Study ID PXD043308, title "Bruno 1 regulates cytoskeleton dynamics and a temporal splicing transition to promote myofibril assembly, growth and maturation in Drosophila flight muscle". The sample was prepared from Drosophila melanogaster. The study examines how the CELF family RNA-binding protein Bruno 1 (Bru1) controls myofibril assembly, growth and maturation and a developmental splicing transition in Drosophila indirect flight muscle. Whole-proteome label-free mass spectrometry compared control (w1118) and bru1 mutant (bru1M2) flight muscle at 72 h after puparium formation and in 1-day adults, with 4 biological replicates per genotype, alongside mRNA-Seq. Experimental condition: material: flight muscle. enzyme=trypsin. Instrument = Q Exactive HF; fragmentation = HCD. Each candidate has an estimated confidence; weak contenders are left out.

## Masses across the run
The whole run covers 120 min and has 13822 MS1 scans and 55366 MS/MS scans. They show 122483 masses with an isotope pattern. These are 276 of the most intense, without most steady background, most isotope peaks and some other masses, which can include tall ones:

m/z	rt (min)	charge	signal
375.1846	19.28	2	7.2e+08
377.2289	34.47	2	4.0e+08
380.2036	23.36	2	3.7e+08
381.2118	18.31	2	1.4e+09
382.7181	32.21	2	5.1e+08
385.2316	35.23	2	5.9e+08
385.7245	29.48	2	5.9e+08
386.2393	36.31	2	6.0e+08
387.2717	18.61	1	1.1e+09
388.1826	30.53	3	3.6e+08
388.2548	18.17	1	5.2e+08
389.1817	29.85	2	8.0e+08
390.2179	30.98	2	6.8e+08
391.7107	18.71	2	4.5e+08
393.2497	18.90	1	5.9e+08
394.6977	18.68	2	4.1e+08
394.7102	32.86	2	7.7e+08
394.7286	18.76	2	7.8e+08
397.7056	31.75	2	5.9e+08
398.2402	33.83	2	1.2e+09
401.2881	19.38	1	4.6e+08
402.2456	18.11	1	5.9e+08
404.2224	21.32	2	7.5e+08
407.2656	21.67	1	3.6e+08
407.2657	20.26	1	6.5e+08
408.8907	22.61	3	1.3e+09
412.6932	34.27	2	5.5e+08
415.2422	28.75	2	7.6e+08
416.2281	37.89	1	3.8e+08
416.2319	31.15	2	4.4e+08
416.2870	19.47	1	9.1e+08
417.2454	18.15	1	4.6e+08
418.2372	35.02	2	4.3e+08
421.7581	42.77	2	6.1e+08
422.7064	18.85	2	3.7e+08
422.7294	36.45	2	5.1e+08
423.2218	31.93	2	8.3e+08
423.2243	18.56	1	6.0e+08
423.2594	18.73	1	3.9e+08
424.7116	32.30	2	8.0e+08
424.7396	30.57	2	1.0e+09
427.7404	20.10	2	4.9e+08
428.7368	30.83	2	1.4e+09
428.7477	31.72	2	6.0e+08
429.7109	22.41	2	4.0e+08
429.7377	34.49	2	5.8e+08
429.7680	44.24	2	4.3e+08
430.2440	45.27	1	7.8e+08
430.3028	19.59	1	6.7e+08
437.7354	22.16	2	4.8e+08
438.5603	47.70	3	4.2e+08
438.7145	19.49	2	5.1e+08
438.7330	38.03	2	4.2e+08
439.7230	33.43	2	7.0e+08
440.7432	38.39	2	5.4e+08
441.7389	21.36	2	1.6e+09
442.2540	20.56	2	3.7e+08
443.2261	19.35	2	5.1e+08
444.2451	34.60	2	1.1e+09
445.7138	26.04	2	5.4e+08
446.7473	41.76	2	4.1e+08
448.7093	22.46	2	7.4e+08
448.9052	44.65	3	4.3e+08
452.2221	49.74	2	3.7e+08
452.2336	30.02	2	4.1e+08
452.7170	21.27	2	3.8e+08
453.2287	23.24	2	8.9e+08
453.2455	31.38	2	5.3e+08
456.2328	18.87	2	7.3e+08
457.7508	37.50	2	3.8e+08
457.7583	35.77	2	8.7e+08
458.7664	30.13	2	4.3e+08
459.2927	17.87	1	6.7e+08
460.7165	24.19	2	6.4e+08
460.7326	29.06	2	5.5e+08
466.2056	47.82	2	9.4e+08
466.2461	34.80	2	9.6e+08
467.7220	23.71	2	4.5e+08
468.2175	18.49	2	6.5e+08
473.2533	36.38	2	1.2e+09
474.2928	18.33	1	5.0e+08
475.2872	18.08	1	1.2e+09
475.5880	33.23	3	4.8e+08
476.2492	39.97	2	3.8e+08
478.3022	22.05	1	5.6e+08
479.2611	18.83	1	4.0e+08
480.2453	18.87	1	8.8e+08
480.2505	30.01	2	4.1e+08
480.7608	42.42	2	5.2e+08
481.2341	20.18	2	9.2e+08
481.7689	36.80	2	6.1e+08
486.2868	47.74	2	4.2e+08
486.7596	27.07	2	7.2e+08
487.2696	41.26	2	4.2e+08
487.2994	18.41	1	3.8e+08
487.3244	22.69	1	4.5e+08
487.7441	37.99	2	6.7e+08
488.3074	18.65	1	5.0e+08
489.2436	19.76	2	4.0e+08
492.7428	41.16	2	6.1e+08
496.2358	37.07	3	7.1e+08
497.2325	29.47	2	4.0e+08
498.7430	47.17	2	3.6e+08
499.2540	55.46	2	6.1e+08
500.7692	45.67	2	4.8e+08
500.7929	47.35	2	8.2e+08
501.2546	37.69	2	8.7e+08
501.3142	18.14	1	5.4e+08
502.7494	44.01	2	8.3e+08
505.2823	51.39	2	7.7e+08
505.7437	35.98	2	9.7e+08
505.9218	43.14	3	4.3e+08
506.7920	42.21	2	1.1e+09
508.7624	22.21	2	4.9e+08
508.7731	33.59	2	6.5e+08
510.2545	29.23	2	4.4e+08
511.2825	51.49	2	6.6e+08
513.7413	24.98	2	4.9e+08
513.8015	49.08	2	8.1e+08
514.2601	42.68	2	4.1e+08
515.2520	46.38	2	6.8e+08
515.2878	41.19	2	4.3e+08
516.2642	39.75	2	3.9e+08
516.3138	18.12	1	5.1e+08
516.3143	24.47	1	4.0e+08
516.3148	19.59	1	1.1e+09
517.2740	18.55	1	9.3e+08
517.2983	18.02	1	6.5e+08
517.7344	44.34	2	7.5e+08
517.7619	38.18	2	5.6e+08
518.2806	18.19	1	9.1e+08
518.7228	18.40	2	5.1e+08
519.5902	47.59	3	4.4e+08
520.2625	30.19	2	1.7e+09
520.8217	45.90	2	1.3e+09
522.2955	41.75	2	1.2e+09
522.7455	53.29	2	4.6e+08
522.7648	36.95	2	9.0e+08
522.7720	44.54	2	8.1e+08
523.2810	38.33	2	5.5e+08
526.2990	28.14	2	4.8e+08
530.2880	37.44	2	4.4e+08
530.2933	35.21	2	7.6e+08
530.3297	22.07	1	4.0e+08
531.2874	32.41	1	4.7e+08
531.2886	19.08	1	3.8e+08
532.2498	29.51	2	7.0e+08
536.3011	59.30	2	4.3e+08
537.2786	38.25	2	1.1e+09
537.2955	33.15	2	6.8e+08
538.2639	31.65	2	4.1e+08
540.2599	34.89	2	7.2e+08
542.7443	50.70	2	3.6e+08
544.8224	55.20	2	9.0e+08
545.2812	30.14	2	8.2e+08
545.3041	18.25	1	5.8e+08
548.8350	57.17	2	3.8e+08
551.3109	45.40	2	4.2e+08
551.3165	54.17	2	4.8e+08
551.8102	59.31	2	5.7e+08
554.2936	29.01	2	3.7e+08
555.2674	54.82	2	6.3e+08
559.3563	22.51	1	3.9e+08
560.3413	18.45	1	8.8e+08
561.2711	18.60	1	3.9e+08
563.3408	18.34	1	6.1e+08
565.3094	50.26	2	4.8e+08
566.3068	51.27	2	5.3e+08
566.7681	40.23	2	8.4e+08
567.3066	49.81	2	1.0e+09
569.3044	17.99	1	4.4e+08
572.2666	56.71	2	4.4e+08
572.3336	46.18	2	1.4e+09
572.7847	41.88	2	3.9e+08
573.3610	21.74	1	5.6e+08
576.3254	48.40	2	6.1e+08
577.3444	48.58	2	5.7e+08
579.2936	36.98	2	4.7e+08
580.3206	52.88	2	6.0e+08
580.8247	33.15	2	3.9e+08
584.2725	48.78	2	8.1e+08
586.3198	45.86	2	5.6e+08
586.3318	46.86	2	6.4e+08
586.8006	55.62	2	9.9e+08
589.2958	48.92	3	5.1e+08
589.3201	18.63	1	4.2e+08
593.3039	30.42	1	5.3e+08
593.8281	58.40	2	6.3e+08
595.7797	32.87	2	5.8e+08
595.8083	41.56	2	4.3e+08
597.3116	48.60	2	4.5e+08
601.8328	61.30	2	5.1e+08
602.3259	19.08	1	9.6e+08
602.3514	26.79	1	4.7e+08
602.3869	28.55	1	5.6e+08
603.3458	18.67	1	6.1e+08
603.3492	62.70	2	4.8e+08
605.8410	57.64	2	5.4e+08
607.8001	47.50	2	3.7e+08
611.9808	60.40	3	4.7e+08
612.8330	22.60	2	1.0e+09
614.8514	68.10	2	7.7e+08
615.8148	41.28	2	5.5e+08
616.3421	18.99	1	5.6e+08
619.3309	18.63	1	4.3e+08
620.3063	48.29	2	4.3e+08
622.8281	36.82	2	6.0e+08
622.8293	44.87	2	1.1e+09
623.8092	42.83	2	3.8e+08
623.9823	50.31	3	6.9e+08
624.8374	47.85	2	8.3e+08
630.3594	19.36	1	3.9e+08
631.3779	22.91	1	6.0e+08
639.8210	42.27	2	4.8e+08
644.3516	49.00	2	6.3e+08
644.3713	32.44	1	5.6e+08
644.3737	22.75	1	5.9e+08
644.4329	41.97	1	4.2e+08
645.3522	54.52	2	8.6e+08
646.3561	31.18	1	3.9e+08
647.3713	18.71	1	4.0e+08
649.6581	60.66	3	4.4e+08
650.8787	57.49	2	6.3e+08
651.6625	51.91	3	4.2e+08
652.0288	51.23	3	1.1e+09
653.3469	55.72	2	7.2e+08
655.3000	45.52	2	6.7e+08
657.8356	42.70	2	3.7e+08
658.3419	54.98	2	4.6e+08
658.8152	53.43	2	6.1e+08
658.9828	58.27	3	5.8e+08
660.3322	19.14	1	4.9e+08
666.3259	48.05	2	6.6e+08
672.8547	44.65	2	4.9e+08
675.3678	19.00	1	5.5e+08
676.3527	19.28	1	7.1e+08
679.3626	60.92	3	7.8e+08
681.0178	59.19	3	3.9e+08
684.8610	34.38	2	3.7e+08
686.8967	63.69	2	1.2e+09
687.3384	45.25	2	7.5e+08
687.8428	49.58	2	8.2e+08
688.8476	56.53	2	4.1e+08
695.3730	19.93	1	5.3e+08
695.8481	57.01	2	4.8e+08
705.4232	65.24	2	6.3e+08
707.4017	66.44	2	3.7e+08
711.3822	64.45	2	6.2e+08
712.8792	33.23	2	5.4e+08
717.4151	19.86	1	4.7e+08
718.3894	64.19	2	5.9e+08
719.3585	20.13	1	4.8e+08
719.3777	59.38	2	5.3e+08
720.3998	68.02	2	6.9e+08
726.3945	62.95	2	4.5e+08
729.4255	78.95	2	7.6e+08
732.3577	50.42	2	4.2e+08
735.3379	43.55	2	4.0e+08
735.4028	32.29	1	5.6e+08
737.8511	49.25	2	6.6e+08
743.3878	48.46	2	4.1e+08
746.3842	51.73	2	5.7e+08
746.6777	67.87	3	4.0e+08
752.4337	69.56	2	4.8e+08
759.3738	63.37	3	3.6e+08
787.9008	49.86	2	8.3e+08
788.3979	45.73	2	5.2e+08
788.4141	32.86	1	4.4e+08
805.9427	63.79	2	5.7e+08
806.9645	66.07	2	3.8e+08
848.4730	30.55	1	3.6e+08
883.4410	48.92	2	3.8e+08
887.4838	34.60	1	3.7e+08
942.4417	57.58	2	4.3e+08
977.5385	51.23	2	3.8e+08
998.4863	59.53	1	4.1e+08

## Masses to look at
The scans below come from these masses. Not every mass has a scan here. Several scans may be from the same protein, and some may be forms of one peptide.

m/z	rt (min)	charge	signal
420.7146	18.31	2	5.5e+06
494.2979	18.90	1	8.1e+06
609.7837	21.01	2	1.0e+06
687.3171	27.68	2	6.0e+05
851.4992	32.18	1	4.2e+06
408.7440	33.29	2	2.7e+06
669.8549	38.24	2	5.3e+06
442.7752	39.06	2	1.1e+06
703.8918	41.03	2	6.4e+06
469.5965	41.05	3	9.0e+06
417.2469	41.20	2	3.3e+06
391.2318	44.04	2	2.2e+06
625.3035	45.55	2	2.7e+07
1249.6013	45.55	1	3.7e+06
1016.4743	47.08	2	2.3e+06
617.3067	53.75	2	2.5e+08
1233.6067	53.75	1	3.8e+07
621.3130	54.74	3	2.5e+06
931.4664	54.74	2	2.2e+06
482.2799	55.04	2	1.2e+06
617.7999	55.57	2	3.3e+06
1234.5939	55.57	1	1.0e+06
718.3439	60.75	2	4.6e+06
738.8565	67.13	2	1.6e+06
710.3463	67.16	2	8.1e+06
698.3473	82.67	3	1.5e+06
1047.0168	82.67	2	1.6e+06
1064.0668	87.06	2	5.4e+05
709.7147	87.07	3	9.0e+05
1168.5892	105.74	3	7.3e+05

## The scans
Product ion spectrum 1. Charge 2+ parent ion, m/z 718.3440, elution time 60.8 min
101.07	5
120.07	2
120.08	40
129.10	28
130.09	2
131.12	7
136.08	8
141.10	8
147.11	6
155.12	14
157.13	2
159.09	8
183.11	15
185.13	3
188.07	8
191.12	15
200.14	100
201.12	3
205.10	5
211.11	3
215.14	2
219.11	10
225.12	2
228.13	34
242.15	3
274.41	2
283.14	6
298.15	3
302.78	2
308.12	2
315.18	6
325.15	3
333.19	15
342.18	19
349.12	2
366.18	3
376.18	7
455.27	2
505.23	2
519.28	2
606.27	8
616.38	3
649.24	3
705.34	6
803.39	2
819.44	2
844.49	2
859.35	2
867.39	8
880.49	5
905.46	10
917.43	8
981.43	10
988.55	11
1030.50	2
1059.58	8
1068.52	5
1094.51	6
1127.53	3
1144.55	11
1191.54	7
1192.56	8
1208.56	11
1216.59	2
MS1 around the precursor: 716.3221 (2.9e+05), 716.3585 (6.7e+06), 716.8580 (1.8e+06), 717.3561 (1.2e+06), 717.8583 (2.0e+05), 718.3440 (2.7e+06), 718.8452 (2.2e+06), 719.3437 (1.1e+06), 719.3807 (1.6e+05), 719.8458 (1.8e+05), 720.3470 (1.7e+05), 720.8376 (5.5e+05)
What each peak is:
159.09: immonium W
200.14: a(2)
205.10: y(1)
211.11: b(2)-NH3
228.13: b(2)
315.18: y(2)-H2O
325.15: b(3)-NH3
333.19: y(2)
342.18: b(3)
349.12: internal NSM[+15.9949]
455.27: b(4)
519.28: y(3)
803.39: b(7)
867.39: y(6)
917.43: b(8)
981.43: y(7)
1094.51: y(8)
1191.54: y(9)-NH3
1208.56: y(9)
Best candidate: NINLNSM[+15.9949]NWKW 0.99
Looks chimeric with: AFFYSIVTEGGDK [z=2] - y(1) 147.11, b(2) 219.11, b(3) 366.18, y(4) 376.18, y(5) 505.23, y(9) 905.46, y(10) 1068.52

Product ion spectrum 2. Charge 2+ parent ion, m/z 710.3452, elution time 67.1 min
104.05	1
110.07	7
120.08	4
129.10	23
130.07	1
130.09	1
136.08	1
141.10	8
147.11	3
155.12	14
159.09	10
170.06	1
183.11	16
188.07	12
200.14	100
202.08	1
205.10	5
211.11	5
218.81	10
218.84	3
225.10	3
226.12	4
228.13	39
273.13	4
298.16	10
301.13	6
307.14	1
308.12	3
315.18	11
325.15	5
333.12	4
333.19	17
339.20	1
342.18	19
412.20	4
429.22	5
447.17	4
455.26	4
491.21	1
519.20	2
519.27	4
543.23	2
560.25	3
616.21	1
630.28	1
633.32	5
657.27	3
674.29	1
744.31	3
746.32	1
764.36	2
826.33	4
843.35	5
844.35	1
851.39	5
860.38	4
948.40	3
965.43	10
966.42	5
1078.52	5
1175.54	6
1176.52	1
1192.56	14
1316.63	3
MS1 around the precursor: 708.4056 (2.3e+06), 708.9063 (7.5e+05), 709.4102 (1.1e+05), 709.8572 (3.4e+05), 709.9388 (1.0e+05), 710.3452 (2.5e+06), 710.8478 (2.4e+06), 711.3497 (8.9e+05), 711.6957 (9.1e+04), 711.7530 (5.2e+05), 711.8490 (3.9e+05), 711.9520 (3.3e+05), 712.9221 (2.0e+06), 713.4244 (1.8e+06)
Against scan 1, the neutral mass is about 16.00 Da lighter. The peaks in common include that scan's b(2), b(3), b(4), y(1), y(2) and y(3). Moved by the same mass: that scan's y(6) to 851.39, y(7) to 965.43, y(8) to 1078.52, y(9) to 1192.56.
What each peak is:
104.05: immonium M
159.09: immonium W
200.14: a(2)
202.08: internal NS
205.10: y(1)
211.11: b(2)-NH3
228.13: b(2)
273.13: internal NW-CO
301.13: internal NW
315.18: y(2)-H2O
325.15: b(3)-NH3
333.12: internal NSM
333.19: y(2)
342.18: b(3)
429.22: internal NWK
447.17: internal NSMN
455.26: b(4)
519.27: y(3)
633.32: y(4)
764.36: y(5)
851.39: y(6)
948.40: y(7)-NH3
965.43: y(7)
1078.52: y(8)
1175.54: y(9)-NH3
1192.56: y(9)
Best candidate: NINLNSMNWKW 0.99

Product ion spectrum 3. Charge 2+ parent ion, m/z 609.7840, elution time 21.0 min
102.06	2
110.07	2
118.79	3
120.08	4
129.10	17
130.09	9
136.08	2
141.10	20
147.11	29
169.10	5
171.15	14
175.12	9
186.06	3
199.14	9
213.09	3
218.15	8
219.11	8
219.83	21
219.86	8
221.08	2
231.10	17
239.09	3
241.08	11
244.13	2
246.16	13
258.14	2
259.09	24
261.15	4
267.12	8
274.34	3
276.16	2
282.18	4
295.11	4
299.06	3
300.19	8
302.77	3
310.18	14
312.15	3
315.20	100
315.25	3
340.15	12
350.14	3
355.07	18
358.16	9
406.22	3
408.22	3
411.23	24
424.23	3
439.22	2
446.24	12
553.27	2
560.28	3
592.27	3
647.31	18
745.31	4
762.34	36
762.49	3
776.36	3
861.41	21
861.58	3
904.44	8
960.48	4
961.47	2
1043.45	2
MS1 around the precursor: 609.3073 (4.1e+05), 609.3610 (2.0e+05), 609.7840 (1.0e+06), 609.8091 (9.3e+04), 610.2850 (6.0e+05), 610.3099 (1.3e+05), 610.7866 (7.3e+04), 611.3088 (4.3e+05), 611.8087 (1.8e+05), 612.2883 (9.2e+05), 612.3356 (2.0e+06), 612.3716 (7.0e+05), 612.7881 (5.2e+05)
What each peak is:
102.06: a(1)
129.10: y(1)-H2O
130.09: y(1)-NH3
147.11: y(1)
231.10: a(2)
241.08: b(2)-H2O
258.14: y(2)-NH3
259.09: b(2)
340.15: b(3)-H2O
358.16: b(3)
439.22: b(4)-H2O
446.24: y(4)
560.28: y(5)
647.31: y(6)
745.31: y(7)-NH3
762.34: y(7)
861.41: y(8)
960.48: y(9)
Best candidate: EEVVDSNGNQK 0.99

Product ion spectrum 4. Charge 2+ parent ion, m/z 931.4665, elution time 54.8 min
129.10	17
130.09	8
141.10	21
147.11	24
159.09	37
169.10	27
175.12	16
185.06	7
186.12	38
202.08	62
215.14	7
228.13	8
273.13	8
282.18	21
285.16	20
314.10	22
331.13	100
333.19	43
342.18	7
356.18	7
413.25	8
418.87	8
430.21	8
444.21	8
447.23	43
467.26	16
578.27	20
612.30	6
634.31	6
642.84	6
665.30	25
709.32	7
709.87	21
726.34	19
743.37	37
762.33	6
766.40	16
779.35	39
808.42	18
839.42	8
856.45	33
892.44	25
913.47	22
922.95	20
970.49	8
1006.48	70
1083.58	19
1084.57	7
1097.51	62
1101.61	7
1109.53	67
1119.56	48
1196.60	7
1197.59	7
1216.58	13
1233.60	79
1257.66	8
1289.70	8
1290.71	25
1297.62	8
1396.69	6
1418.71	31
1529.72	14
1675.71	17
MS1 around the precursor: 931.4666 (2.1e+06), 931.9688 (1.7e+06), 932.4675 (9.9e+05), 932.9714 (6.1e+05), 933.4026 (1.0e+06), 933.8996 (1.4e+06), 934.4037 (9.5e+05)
What each peak is:
129.10: y(1)-H2O
130.09: y(1)-NH3
147.11: y(1)
159.09: immonium W
185.06: b(2)-NH3
202.08: b(2)
228.13: internal NI
314.10: b(3)-NH3
331.13: b(3)
333.19: y(2)
342.18: internal NIN
413.25: internal LK[+57.0215]N
430.21: y(3)-NH3
444.21: b(4)
447.23: y(3)
578.27: y(4)
612.30: b(5)-NH3
634.31: b(11)-NH3 2+
642.84: b(11) 2+
665.30: y(5)
709.87: y(11) 2+
726.34: b(6)-NH3
743.37: b(6)
762.33: y(6)-NH3
766.40: y(12) 2+
779.35: y(6)
839.42: b(7)-NH3
856.45: b(7)
892.44: y(7)
922.95: parent-NH3 2+
970.49: b(8)
1006.48: y(8)
1083.58: b(9)
1119.56: y(9)
1216.58: y(10)-NH3
1233.60: y(10)
1418.71: y(11)
1529.72: b(13)
Best candidate: SNELK[+57.0215]NINLNSMNWK 0.90

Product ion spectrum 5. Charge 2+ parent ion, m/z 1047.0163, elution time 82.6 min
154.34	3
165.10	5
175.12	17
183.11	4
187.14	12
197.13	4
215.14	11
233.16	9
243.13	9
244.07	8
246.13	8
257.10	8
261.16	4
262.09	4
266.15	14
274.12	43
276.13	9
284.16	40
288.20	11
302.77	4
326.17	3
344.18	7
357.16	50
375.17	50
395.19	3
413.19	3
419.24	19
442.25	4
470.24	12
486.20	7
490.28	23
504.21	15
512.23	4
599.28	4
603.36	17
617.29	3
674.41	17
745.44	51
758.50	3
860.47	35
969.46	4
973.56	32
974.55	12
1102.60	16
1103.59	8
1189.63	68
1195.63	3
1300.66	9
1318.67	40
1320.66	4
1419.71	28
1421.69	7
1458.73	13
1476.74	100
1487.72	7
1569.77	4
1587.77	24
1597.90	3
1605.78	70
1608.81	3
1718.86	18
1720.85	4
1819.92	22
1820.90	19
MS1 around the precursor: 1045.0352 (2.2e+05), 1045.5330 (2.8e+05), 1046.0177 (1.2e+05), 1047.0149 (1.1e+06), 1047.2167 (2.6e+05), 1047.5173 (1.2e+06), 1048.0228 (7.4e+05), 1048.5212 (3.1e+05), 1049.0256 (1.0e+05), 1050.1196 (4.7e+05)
What each peak is:
175.12: y(1)
187.14: internal TI-CO
197.13: internal TI-H2O
215.14: internal TI
243.13: internal IE
244.07: internal C[+57.0215]T-H2O
246.13: a(2)
262.09: internal C[+57.0215]T
274.12: b(2)
288.20: y(2)
326.17: internal TIE-H2O
344.18: internal TIE
357.16: b(3)-H2O
375.17: b(3)
419.24: y(3)
470.24: b(4)-H2O
490.28: y(4)
504.21: internal C[+57.0215]TIE
599.28: b(5)-H2O
603.36: y(5)
617.29: b(5)
674.41: y(6)
745.44: y(7)
860.47: y(8)
973.56: y(9)
1102.60: y(10)
1189.63: y(11)
1300.66: y(12)-H2O
1318.67: y(12)
1419.71: y(13)
1458.73: y(14)-H2O
1476.74: y(14)
1587.77: y(15)-H2O
1605.78: y(15)
1718.86: y(16)
1819.92: y(17)
Best candidate: IC[+57.0215]TIEGTESEIDAALAMIR 0.99

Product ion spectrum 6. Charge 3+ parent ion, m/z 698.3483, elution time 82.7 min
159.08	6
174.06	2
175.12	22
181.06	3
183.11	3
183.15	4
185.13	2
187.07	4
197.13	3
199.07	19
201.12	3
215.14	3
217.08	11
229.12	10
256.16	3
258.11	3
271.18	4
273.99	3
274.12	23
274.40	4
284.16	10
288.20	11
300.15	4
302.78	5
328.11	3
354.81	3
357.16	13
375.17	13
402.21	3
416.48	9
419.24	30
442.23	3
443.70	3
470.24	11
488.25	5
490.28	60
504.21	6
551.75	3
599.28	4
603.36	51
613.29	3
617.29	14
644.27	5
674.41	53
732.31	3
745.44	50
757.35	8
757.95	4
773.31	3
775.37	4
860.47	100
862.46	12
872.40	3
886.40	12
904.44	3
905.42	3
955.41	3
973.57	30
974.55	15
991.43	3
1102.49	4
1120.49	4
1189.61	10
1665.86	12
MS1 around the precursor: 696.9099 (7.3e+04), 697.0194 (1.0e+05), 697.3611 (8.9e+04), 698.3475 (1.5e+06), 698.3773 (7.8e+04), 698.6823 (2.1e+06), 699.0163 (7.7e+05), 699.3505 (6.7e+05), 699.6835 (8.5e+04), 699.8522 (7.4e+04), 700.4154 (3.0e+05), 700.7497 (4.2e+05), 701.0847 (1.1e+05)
The same neutral mass as scan 5, at another charge and at about the same time. Shared peaks include that scan's y(2), y(3), y(4), y(5), y(6), y(7), y(8) and y(11).
What each peak is:
159.08: internal GT
175.12: y(1)
185.13: internal AL
187.07: internal EG
197.13: internal TI-H2O
199.07: internal ES-H2O
201.12: internal ID-CO
215.14: internal TI
217.08: internal ES
229.12: internal ID
256.16: internal AAL
258.11: internal DAA
271.18: y(2)-NH3
274.12: b(2)
288.20: y(2)
300.15: internal IEG
357.16: b(3)-H2O
375.17: b(3)
402.21: y(3)-NH3
419.24: y(3)
470.24: b(4)-H2O
488.25: b(4)
490.28: y(4)
504.21: internal C[+57.0215]TIE
599.28: b(5)-H2O
603.36: y(5)
617.29: b(5)
674.41: y(6)
745.44: y(7)
757.35: b(7)-H2O
775.37: b(7)
860.47: y(8)
886.40: b(8)-H2O
991.43: b(9)
1102.49: b(10)-H2O
1120.49: b(10)
1189.61: y(11)
Best candidate: IC[+57.0215]TIEGTESEIDAALAMIR 0.99

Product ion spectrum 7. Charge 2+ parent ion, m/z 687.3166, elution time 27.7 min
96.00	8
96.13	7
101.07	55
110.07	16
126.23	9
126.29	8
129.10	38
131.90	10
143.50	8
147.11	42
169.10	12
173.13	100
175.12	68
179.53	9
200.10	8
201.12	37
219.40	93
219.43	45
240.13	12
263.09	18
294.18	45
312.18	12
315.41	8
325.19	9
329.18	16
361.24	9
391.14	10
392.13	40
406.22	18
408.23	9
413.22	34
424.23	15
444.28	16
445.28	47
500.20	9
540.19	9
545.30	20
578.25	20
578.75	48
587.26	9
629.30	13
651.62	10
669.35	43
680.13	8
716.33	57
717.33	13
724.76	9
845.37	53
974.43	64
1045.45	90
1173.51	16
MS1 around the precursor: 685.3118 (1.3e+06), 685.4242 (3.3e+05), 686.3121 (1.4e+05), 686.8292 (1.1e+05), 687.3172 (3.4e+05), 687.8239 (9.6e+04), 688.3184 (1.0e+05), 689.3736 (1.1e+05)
What each peak is:
101.07: immonium Q
110.07: immonium H
173.13: a(2)
175.12: y(1)
200.10: internal QA
201.12: b(2)
312.18: y(2)
329.18: b(3)
413.22: y(3)
578.25: y(10)-H2O 2+
578.75: y(10)-NH3 2+
587.26: y(10) 2+
629.30: y(5)
716.33: y(6)
845.37: y(7)
974.43: y(8)
1045.45: y(9)
1173.51: y(10)
Best candidate: SLQAEESSETHR 0.99

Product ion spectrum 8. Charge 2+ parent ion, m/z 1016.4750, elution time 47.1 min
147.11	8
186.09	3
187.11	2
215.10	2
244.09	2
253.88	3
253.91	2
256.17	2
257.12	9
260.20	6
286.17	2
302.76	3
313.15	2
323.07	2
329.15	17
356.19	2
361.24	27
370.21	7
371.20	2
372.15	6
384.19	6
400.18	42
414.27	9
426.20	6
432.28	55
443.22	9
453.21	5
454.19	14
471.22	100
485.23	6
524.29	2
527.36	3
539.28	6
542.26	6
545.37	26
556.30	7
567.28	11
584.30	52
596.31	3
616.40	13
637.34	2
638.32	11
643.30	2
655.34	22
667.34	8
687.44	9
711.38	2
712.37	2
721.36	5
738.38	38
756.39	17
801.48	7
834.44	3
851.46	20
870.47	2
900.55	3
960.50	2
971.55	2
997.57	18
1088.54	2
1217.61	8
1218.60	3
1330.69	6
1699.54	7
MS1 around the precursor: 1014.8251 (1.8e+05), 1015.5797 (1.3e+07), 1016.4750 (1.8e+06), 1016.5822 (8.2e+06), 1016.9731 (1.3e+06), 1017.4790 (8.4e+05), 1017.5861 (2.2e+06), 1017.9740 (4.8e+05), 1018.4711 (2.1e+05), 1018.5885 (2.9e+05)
What each peak is:
147.11: y(1)
260.20: y(2)
721.36: y(12)-H2O 2+
960.50: y(8)
1217.61: y(10)
1330.69: y(11)
Best candidate: EADQEELEQDQEQTVLK 0.85; alternatively none of these 0.15

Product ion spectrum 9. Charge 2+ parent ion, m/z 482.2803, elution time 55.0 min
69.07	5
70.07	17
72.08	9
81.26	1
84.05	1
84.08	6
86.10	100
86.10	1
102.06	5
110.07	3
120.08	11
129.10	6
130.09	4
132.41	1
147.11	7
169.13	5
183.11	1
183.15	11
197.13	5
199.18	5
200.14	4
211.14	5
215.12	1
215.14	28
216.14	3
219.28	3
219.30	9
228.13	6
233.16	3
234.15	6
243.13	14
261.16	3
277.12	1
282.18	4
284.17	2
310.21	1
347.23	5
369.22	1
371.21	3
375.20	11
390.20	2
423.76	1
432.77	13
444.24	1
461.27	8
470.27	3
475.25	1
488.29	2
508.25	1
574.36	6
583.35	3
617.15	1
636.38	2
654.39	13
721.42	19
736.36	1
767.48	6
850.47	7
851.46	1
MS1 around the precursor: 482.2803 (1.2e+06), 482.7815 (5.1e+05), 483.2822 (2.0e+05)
What each peak is:
84.05: immonium E-H2O
84.08: immonium K-NH3
86.10: immonium L/I
102.06: immonium E
120.08: immonium F
129.10: y(1)-H2O
130.09: y(1)-NH3
147.11: y(1)
200.14: internal LN-CO
215.14: a(2)
228.13: internal LN
233.16: internal FL-CO
234.15: y(2)
243.13: b(2)
261.16: internal FL
277.12: internal EF
347.23: y(3)
375.20: internal FLN
390.20: b(3)
444.24: y(4)-NH3
461.27: y(4)
488.29: internal FLNL
574.36: y(5)
721.42: y(6)
850.47: y(7)
Best candidate: IEFLNLSK 0.99

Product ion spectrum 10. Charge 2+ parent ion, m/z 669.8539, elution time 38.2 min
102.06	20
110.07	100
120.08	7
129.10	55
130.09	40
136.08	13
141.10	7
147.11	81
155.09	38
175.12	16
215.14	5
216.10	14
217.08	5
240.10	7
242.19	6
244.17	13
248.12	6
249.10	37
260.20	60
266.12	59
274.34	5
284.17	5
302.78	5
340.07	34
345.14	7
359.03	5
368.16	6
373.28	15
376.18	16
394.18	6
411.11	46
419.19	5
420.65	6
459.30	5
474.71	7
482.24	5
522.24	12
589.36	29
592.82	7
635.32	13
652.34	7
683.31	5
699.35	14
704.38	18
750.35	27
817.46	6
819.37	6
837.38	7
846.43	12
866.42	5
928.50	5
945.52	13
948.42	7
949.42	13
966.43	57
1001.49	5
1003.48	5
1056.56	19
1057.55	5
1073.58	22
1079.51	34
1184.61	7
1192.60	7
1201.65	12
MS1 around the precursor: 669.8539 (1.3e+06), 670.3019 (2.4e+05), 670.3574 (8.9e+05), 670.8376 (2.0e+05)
What each peak is:
102.06: immonium E
110.07: immonium H
129.10: y(1)-H2O
130.09: y(1)-NH3
147.11: y(1)
217.08: internal SE
242.19: y(2)-H2O
248.12: b(2)-H2O
249.10: b(2)-NH3
260.20: y(2)
266.12: b(2)
373.28: y(3)
376.18: b(3)-H2O
394.18: b(3)
419.19: b(7) 2+
474.71: b(8)-H2O 2+
522.24: b(4)
589.36: y(5)
635.32: b(5)
704.38: y(6)
750.35: b(6)
817.46: y(7)
819.37: b(7)-H2O
837.38: b(7)
928.50: y(8)-NH3
945.52: y(8)
948.42: b(8)-H2O
966.43: b(8)
1056.56: y(9)-NH3
1073.58: y(9)
1079.51: b(9)
1184.61: y(10)-NH3
1192.60: b(10)
1201.65: y(10)
Best candidate: HQQQIDSEILK 0.99

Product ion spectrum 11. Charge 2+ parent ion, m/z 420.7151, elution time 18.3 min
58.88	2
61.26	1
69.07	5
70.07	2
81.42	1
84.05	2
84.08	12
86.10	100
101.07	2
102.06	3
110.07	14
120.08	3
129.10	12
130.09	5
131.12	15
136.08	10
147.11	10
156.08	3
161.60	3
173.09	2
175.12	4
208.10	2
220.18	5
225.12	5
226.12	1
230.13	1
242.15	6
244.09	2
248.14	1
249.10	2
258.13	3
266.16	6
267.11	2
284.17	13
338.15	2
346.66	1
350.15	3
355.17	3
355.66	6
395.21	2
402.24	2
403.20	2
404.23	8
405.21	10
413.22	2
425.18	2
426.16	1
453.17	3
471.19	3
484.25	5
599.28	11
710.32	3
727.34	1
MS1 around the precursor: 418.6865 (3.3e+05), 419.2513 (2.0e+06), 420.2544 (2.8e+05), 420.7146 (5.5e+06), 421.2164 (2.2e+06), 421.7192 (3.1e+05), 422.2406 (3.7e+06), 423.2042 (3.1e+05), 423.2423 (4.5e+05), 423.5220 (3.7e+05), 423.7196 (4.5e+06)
What each peak is:
84.05: immonium E-H2O
84.08: immonium K-NH3
86.10: immonium L/I
101.07: immonium Q
102.06: immonium E
110.07: immonium H
129.10: y(1)-H2O
130.09: y(1)-NH3
147.11: y(1)
225.12: b(2)-NH3
242.15: b(2)
244.09: internal QD
249.10: internal EH-H2O
266.16: y(2)-H2O
267.11: internal EH
284.17: y(2)
338.15: internal AEH
355.17: y(6)-H2O 2+
355.66: y(6)-NH3 2+
395.21: y(3)-H2O
413.22: y(3)
453.17: internal DAEH
484.25: y(4)
599.28: y(5)
727.34: y(6)
Best candidate: IQDAEHK 0.99

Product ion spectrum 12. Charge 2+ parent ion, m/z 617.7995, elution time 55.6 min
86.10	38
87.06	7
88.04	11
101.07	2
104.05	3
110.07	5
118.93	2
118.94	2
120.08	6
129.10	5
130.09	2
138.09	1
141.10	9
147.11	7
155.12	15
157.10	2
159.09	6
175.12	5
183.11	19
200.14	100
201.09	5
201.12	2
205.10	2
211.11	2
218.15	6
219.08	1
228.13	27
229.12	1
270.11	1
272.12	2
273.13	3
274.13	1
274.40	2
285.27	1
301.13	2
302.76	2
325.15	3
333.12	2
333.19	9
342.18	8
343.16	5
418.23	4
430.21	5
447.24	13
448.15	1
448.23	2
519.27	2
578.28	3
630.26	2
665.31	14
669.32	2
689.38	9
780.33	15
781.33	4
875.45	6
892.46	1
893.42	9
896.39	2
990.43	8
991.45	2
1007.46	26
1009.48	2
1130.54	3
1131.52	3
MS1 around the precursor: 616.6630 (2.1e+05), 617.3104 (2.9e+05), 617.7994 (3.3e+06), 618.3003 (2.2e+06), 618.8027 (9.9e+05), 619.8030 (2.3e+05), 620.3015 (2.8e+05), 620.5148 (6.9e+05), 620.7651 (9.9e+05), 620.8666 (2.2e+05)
Compared with scan 2, this peptide measures about 185.09 Da lighter. Recurring here: that scan's b(2) and b(3). Shifted by that mass: scan 2's y(7) to 780.33 (y(6) here), y(8) to 893.42 (y(7) here), y(9) to 1007.46 (y(8) here).
What each peak is:
86.10: immonium L/I
87.06: a(1)
104.05: immonium M
129.10: y(1)-H2O
130.09: y(1)-NH3
147.11: y(1)
159.09: immonium W
200.14: a(2)
201.12: internal LN[+0.9840]-CO
211.11: b(2)-NH3
219.08: internal SM
228.13: b(2)
229.12: internal LN[+0.9840]
273.13: internal NW-CO
301.13: internal NW
325.15: b(3)-NH3
333.12: internal SMN
333.19: y(2)
342.18: b(3)
343.16: internal NLN[+0.9840]
430.21: y(3)-NH3
447.24: y(3)
448.15: internal N[+0.9840]SMN
578.28: y(4)
665.31: y(5)
780.33: y(6)
893.42: y(7)
990.43: y(8)-NH3
1007.46: y(8)
Best candidate: NINLN[+0.9840]SMNWK 0.99

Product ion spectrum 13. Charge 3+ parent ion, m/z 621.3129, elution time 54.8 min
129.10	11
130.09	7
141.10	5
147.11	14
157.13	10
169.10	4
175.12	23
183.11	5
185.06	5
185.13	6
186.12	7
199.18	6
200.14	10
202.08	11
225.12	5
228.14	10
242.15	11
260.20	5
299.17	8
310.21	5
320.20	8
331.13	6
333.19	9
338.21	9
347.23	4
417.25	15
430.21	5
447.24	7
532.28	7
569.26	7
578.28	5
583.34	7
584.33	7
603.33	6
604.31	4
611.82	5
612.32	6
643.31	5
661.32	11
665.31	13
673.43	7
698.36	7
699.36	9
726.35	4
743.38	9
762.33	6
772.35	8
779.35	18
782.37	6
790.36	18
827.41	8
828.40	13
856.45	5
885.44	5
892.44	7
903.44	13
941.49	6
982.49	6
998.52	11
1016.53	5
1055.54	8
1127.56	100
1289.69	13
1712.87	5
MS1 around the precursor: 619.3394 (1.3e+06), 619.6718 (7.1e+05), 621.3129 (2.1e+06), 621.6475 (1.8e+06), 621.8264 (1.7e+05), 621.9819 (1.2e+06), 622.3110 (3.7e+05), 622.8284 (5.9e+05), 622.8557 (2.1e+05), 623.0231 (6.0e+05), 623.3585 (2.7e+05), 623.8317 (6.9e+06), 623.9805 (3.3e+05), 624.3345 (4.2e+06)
Same neutral mass as scan 4, in a different charge state and at about the same time. Recurring here: that scan's b(7), y(1), y(2), y(3), y(4), y(5), y(6) and y(7).
What each peak is:
129.10: y(1)-H2O
130.09: y(1)-NH3
147.11: y(1)
185.06: b(2)-NH3
202.08: b(2)
331.13: b(3)
333.19: y(2)
430.21: y(3)-NH3
447.24: y(3)
578.28: y(4)
665.31: y(5)
726.35: b(6)-NH3
743.38: b(6)
762.33: y(6)-NH3
779.35: y(6)
856.45: b(7)
892.44: y(7)
Best candidate: SNELK[+57.0215]NINLNSMNWK 0.70; alternatively none of these 0.30

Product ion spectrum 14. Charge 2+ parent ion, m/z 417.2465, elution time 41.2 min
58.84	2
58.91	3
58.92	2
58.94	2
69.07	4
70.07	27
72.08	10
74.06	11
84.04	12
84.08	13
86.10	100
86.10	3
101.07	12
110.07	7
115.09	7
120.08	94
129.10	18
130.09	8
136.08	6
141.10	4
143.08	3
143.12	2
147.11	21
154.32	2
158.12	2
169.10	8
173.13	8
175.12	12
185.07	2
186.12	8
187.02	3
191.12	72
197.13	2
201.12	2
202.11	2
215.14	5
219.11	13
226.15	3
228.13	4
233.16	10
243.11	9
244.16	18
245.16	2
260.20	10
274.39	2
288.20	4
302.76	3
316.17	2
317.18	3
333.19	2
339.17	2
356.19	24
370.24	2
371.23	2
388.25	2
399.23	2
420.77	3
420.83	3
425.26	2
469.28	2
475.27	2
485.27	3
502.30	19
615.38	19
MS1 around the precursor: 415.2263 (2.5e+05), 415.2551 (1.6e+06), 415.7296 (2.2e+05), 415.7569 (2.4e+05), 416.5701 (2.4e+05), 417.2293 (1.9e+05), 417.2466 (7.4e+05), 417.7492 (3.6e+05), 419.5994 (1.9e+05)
What each peak is:
84.04: immonium Q-NH3
84.08: immonium K-NH3
86.10: immonium L/I
101.07: immonium Q
120.08: immonium F
129.10: y(1)-H2O
130.09: y(1)-NH3
147.11: y(1)
191.12: a(2)
219.11: b(2)
228.13: internal IN
243.11: internal NQ
260.20: y(2)
356.19: internal INQ
370.24: y(3)-H2O
371.23: y(3)-NH3
388.25: y(3)
469.28: internal INQI
485.27: y(4)-NH3
502.30: y(4)
615.38: y(5)
Best candidate: AFINQIK 0.98

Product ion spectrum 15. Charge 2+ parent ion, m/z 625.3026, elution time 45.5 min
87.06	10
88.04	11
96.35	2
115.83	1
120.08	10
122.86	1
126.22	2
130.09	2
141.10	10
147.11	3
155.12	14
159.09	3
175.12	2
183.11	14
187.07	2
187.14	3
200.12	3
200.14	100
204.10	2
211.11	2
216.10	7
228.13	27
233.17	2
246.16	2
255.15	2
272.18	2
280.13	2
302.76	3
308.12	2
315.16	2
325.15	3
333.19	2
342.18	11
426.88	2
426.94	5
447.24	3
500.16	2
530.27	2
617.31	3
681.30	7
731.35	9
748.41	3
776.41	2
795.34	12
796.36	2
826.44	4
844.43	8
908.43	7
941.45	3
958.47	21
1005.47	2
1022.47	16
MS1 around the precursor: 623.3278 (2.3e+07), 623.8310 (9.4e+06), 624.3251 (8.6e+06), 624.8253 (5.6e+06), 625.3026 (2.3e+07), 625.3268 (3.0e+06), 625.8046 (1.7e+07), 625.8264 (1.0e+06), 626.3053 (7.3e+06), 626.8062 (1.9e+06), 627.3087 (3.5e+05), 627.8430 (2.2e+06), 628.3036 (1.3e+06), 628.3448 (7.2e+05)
Against scan 1, the neutral mass is about 186.08 Da lighter. Recurring here: scan 1's b(2) and b(3). Shifted by that mass: that scan's y(2) to 147.11 (y(1) here), y(3) to 333.19 (y(2) here), y(6) to 681.30 (y(5) here), y(7) to 795.34 (y(6) here), y(8) to 908.43 (y(7) here).
What each peak is:
87.06: a(1)
130.09: y(1)-NH3
147.11: y(1)
159.09: immonium W
200.14: a(2)
211.11: b(2)-NH3
228.13: b(2)
325.15: b(3)-NH3
333.19: y(2)
342.18: b(3)
447.24: y(3)
617.31: y(5)-CH4SO
681.30: y(5)
731.35: y(6)-CH4SO
795.34: y(6)
844.43: y(7)-CH4SO
908.43: y(7)
958.47: y(8)-CH4SO
1022.47: y(8)
Best candidate: NINLNSM[+15.9949]NWK 0.99

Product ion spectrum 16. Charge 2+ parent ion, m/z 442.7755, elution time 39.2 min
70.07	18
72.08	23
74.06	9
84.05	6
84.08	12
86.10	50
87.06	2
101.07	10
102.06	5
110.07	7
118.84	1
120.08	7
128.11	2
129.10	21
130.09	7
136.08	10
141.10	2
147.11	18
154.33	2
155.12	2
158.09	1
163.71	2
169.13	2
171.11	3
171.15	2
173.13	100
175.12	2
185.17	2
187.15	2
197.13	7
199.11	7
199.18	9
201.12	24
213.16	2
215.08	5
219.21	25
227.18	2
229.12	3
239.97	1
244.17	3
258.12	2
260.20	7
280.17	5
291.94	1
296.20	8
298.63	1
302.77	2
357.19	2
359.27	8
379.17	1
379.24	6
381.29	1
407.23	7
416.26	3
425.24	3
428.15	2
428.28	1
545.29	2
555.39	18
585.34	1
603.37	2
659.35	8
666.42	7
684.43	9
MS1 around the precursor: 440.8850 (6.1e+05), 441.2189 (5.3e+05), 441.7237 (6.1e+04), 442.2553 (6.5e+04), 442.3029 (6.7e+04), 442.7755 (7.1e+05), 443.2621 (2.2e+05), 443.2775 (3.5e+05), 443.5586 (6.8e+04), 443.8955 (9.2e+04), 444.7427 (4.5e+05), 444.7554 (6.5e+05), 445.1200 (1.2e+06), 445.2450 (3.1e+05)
What each peak is:
70.07: immonium P
72.08: immonium V
74.06: a(1)
84.05: immonium E-H2O
84.08: immonium K-NH3
86.10: immonium L/I
102.06: immonium E
129.10: y(1)-H2O
130.09: y(1)-NH3
147.11: y(1)
169.13: internal PV-CO
173.13: a(2)
197.13: internal PV
201.12: b(2)
229.12: internal VE
260.20: y(2)
296.20: internal PVV
359.27: y(3)
555.39: y(5)
666.42: y(6)-H2O
684.43: y(6)
Best candidate: TVEPVVIK 0.98

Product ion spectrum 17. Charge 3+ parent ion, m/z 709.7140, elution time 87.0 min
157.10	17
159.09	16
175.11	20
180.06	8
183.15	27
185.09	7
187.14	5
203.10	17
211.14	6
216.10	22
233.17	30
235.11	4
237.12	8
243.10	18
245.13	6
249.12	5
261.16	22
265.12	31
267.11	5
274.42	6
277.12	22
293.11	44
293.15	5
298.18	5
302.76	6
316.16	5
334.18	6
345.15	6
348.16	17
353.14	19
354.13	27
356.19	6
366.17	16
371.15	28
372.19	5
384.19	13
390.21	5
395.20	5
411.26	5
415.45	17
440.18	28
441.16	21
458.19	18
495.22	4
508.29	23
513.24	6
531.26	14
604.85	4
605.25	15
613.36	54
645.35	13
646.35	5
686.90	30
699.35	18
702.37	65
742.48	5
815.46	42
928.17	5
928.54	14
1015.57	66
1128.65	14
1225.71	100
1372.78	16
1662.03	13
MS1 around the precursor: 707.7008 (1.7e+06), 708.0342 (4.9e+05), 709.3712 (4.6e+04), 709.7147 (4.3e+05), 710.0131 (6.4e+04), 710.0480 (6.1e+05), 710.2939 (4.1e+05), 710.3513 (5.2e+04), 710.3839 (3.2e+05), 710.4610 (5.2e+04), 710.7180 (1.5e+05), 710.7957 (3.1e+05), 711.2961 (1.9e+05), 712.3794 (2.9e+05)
What each peak is:
175.11: a(2)
183.15: internal PI-CO
185.09: b(2)-H2O
203.10: b(2)
211.14: internal PI
233.17: internal FL-CO
237.12: internal TY-CO
245.13: internal FP
249.12: internal EF-CO
261.16: internal FL
265.12: internal TY
277.12: internal EF
293.11: internal YE
298.18: internal PIS
334.18: internal LYG
348.16: b(3)-H2O
366.17: b(3)
390.21: internal EFL
395.20: y(3)
411.26: internal PISL
440.18: internal YEF
495.22: b(4)
508.29: y(4)
604.85: y(11)-NH3 2+
613.36: y(11) 2+
645.35: y(5)
686.90: y(12) 2+
702.37: y(6)
815.46: y(7)
928.54: y(8)
1015.57: y(9)
1128.65: y(10)
1225.71: y(11)
1372.78: y(12)
Best candidate: TTYEFLFPISLIGHLYGR 0.99

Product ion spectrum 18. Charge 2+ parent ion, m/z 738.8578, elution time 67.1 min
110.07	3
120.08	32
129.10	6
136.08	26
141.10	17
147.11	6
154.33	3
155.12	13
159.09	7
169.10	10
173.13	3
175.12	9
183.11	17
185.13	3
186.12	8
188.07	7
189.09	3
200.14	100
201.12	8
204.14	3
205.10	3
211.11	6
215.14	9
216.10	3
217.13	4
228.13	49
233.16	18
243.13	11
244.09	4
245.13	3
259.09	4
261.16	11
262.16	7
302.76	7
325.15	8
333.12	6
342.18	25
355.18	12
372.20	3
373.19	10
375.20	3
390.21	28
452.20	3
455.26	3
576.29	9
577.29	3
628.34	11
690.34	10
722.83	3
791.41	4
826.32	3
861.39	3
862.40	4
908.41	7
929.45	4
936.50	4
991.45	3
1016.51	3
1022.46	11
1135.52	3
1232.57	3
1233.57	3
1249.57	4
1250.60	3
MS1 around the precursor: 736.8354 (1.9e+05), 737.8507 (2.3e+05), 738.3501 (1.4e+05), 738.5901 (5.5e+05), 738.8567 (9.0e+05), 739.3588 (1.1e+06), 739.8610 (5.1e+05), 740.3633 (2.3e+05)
Compared with scan 2, this peptide measures about 57.03 Da heavier. Shared peaks include that scan's b(2), b(3), b(4) and y(1). Moved by the same mass: that scan's y(2) to 390.21, y(3) to 576.29, y(4) to 690.34, y(6) to 908.41, y(7) to 1022.46.
What each peak is:
159.09: immonium W
200.14: a(2)
205.10: y(1)
211.11: b(2)-NH3
228.13: b(2)
325.15: b(3)-NH3
333.12: internal NSM
342.18: b(3)
372.20: y(2)-H2O
373.19: y(2)-NH3
390.21: y(2)
455.26: b(4)
576.29: y(3)
690.34: y(4)
908.41: y(6)
1022.46: y(7)
1249.57: y(9)
Best candidate: NINLNSMNWK[+57.0215]W 0.90

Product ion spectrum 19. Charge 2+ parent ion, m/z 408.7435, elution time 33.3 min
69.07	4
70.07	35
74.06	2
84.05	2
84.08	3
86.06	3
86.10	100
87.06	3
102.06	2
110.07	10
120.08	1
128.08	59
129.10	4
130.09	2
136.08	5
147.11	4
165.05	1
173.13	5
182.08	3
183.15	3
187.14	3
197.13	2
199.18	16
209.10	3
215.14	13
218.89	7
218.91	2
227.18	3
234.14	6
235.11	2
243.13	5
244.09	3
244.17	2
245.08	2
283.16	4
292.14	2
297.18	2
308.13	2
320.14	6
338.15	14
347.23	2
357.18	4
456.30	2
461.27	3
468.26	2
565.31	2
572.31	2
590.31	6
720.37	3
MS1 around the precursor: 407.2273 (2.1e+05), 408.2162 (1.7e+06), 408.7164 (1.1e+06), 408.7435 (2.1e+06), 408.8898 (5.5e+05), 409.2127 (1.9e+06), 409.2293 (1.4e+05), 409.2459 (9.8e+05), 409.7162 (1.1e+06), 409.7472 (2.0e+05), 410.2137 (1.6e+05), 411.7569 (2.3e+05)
What each peak is:
84.05: immonium E-H2O
84.08: immonium K-NH3
86.10: immonium L/I
87.06: immonium N
102.06: immonium E
129.10: y(1)-H2O
130.09: y(1)-NH3
147.11: y(1)
199.18: a(2)
227.18: b(2)
234.14: y(2)
347.23: y(3)
357.18: internal IEN
461.27: y(4)
572.31: y(5)-H2O
590.31: y(5)
Best candidate: IIENLSK 0.99

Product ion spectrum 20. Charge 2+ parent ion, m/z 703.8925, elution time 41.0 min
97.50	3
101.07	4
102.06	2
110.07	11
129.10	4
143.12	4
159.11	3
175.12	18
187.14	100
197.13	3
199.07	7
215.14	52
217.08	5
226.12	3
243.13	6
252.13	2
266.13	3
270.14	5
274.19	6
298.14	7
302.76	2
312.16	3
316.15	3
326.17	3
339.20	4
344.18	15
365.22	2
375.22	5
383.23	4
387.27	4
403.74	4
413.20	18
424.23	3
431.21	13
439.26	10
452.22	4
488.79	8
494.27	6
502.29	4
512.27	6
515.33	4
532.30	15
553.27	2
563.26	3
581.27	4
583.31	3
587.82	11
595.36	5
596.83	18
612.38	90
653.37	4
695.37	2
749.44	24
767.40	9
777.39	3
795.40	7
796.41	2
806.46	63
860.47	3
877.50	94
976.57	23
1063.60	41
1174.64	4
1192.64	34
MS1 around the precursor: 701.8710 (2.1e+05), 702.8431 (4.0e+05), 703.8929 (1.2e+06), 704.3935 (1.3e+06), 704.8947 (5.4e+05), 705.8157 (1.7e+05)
What each peak is:
101.07: immonium Q
102.06: immonium E
110.07: immonium H
175.12: y(1)
187.14: a(2)
197.13: b(2)-H2O
199.07: internal ES-H2O
215.14: b(2)
217.08: internal ES
226.12: internal PQ
243.13: internal LE
266.13: internal AGH
274.19: y(2)
298.14: internal ESV-H2O
316.15: internal ESV
326.17: b(3)-H2O
339.20: internal PQI
344.18: b(3)
375.22: y(6) 2+
387.27: y(3)
403.74: y(7) 2+
413.20: b(4)-H2O
431.21: b(4)
439.26: y(8) 2+
488.79: y(9) 2+
512.27: b(5)-H2O
515.33: y(4)
532.30: y(10) 2+
583.31: b(6)-H2O
587.82: y(11)-H2O 2+
595.36: y(5)-NH3
596.83: y(11) 2+
612.38: y(5)
653.37: y(12) 2+
749.44: y(6)
767.40: a(8)
777.39: b(8)-H2O
795.40: b(8)
806.46: y(7)
860.47: y(8)-NH3
877.50: y(8)
976.57: y(9)
1063.60: y(10)
1174.64: y(11)-H2O
1192.64: y(11)
Best candidate: TLESVAGHPQIVR 0.99

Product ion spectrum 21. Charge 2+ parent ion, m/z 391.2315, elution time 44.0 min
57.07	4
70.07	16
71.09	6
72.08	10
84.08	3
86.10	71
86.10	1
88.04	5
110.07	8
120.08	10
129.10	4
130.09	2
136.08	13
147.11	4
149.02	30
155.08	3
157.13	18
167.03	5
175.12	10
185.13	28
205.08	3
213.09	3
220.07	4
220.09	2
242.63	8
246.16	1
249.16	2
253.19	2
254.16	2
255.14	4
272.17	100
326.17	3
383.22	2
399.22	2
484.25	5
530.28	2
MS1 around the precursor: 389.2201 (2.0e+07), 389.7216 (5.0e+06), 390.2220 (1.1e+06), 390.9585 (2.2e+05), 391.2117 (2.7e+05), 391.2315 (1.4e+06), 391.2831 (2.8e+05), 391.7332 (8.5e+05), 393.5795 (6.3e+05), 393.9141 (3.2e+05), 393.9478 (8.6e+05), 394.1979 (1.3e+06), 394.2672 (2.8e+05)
What each peak is:
70.07: immonium P
86.10: immonium L/I
88.04: immonium D
157.13: a(2)
175.12: y(1)
185.13: b(2)
213.09: internal PD
242.63: y(4) 2+
254.16: y(2)-H2O
255.14: y(2)-NH3
272.17: y(2)
326.17: internal LPD
484.25: y(4)
Best candidate: LALPDPR 0.98

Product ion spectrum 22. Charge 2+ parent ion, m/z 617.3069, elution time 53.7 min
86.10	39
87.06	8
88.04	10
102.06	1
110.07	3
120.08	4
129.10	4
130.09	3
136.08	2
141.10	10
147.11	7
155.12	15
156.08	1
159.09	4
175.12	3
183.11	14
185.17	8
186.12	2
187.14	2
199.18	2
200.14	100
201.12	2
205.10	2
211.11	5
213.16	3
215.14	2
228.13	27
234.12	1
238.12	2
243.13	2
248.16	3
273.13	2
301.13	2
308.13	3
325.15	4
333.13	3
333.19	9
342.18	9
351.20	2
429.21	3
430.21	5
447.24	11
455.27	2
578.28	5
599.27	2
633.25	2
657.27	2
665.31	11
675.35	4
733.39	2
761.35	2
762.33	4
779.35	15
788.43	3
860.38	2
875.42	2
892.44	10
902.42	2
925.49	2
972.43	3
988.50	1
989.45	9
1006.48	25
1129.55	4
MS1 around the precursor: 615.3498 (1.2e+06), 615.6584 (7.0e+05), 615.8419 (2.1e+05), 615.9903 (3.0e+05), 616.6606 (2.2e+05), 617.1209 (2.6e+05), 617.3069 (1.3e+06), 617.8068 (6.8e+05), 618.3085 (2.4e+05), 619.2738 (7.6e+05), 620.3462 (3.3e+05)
Against scan 12, this peptide measures about 0.99 Da lighter. Shared peaks include that scan's b(2), b(3), y(1), y(2), y(3), y(4) and y(5). Shifted by that mass: scan 12's y(6) to 779.35, y(7) to 892.44, y(8) to 1006.48.
What each peak is:
86.10: immonium L/I
87.06: a(1)
129.10: y(1)-H2O
130.09: y(1)-NH3
147.11: y(1)
159.09: immonium W
200.14: a(2)
211.11: b(2)-NH3
228.13: b(2)
273.13: internal NW-CO
301.13: internal NW
325.15: b(3)-NH3
333.13: internal NSM
333.19: y(2)
342.18: b(3)
430.21: y(3)-NH3
447.24: y(3)
455.27: b(4)
578.28: y(4)
665.31: y(5)
761.35: y(6)-H2O
762.33: y(6)-NH3
779.35: y(6)
892.44: y(7)
989.45: y(8)-NH3
1006.48: y(8)
Best candidate: NINLNSMNWK 0.99

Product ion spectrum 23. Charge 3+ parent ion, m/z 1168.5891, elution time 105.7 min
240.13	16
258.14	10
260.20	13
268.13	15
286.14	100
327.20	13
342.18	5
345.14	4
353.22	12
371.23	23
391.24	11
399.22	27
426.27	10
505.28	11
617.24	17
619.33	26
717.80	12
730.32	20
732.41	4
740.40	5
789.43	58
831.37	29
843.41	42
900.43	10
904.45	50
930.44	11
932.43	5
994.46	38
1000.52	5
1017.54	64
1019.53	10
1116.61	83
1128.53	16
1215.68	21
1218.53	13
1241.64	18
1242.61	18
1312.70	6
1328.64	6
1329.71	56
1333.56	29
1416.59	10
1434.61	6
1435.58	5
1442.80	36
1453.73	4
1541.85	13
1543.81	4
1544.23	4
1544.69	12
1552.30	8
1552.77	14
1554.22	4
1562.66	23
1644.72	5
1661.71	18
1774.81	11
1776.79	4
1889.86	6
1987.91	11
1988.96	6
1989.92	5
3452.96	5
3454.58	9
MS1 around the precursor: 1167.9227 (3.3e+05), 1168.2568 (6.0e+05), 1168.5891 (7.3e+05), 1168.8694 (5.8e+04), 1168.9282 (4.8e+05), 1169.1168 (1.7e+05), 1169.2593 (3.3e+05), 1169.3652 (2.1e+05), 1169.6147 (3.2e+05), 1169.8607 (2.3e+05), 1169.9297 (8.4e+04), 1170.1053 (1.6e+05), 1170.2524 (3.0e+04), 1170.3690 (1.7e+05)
What each peak is:
258.14: a(3)
260.20: y(2)
268.13: b(3)-H2O
286.14: b(3)
327.20: internal VIN
342.18: internal PPF
345.14: internal QDT
371.23: a(4)
391.24: y(3)
399.22: b(4)
426.27: internal VINV
505.28: y(4)
617.24: internal PPFC[+57.0215]D
619.33: y(5)
730.32: internal PPFC[+57.0215]DL
732.41: y(6)
740.40: b(7)
789.43: y(7)
900.43: b(8)
904.45: y(8)
1000.52: y(9)-NH3
1017.54: y(9)
1116.61: y(10)
1128.53: b(10)
1215.68: y(11)
1241.64: b(11)
1312.70: y(12)-NH3
1328.64: b(12)
1329.71: y(12)
1442.80: y(13)
1541.85: y(14)
Best candidate: EGVIPPFC[+57.0215]DLLSC[+57.0215]QDTQVINVVLDGLNNMLK picked at isotope +2 0.90

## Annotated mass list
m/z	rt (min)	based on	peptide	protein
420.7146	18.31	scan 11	IQDAEHK	spoon
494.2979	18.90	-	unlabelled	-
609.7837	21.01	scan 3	EEVVDSNGNQK	spoon
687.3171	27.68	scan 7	SLQAEESSETHR	MIP04546p (C6SUV9)
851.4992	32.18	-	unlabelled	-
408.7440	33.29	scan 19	IIENLSK	Kap-alpha3
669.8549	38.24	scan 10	HQQQIDSEILK	spoon
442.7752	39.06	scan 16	TVEPVVIK	spoon
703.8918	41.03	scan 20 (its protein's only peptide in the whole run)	TLESVAGHPQIVR	bero (rests on one peptide)
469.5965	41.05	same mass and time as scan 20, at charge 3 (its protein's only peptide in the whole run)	TLESVAGHPQIVR	bero (rests on one peptide)
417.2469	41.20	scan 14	AFINQIK	spoon
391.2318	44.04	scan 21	LALPDPR	RE43931p (Q9VM07)
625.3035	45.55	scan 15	NINLNSM[+15.9949]NWK	mt:ATPase8
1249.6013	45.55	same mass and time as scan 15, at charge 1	NINLNSM[+15.9949]NWK	mt:ATPase8
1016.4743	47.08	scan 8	EADQEELEQDQEQTVLK	spoon
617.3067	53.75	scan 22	NINLNSMNWK	mt:ATPase8
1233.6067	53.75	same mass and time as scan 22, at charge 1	NINLNSMNWK	mt:ATPase8
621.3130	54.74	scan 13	SNELK[+57.0215]NINLNSMNWK (uncertain)	mt:ATPase8, if the peptide is right
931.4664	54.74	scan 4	SNELK[+57.0215]NINLNSMNWK	mt:ATPase8
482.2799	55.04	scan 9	IEFLNLSK	MIP04546p (C6SUV9)
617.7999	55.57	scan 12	NINLN[+0.9840]SMNWK	mt:ATPase8
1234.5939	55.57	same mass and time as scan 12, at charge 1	NINLN[+0.9840]SMNWK	mt:ATPase8
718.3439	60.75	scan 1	NINLNSM[+15.9949]NWKW	mt:ATPase8
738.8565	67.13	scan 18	NINLNSMNWK[+57.0215]W	mt:ATPase8
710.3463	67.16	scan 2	NINLNSMNWKW	mt:ATPase8
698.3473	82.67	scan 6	IC[+57.0215]TIEGTESEIDAALAMIR	spoon
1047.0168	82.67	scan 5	IC[+57.0215]TIEGTESEIDAALAMIR	spoon
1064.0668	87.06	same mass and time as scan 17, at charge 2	TTYEFLFPISLIGHLYGR	spoon
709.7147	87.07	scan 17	TTYEFLFPISLIGHLYGR	spoon
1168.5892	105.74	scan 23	EGVIPPFC[+57.0215]DLLSC[+57.0215]QDTQVINVVLDGLNNMLK picked at isotope +2	Kap-alpha3

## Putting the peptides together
- Scans 1, 2, 4, 12, 15, 18 and 22: 3 peptides of ATP synthase protein 8 (mt:ATPase8, P84345). These scans cover residues 38-53 of its 53 residues. Scan 13 may belong here too.
- Scans 3, 5, 6, 8, 10, 11, 14, 16 and 17: 8 peptides of RE73736p (spoon, Q7KVW1). These scans cover residues 145-155, 158-164, 201-208, 247-274, 310-327, 330-336 and 356-374 of its 607 residues.
- Scans 7 and 9: 2 peptides of MIP04546p (CG12214-RB, C6SUV9). These scans cover residues 113-120 and 245-256 of its 459 residues.
- Scans 19 and 23: 2 peptides of Karyopherin alpha 3 (Kap-alpha3, O76522). These scans cover residues 368-374 and 405-435 of its 514 residues.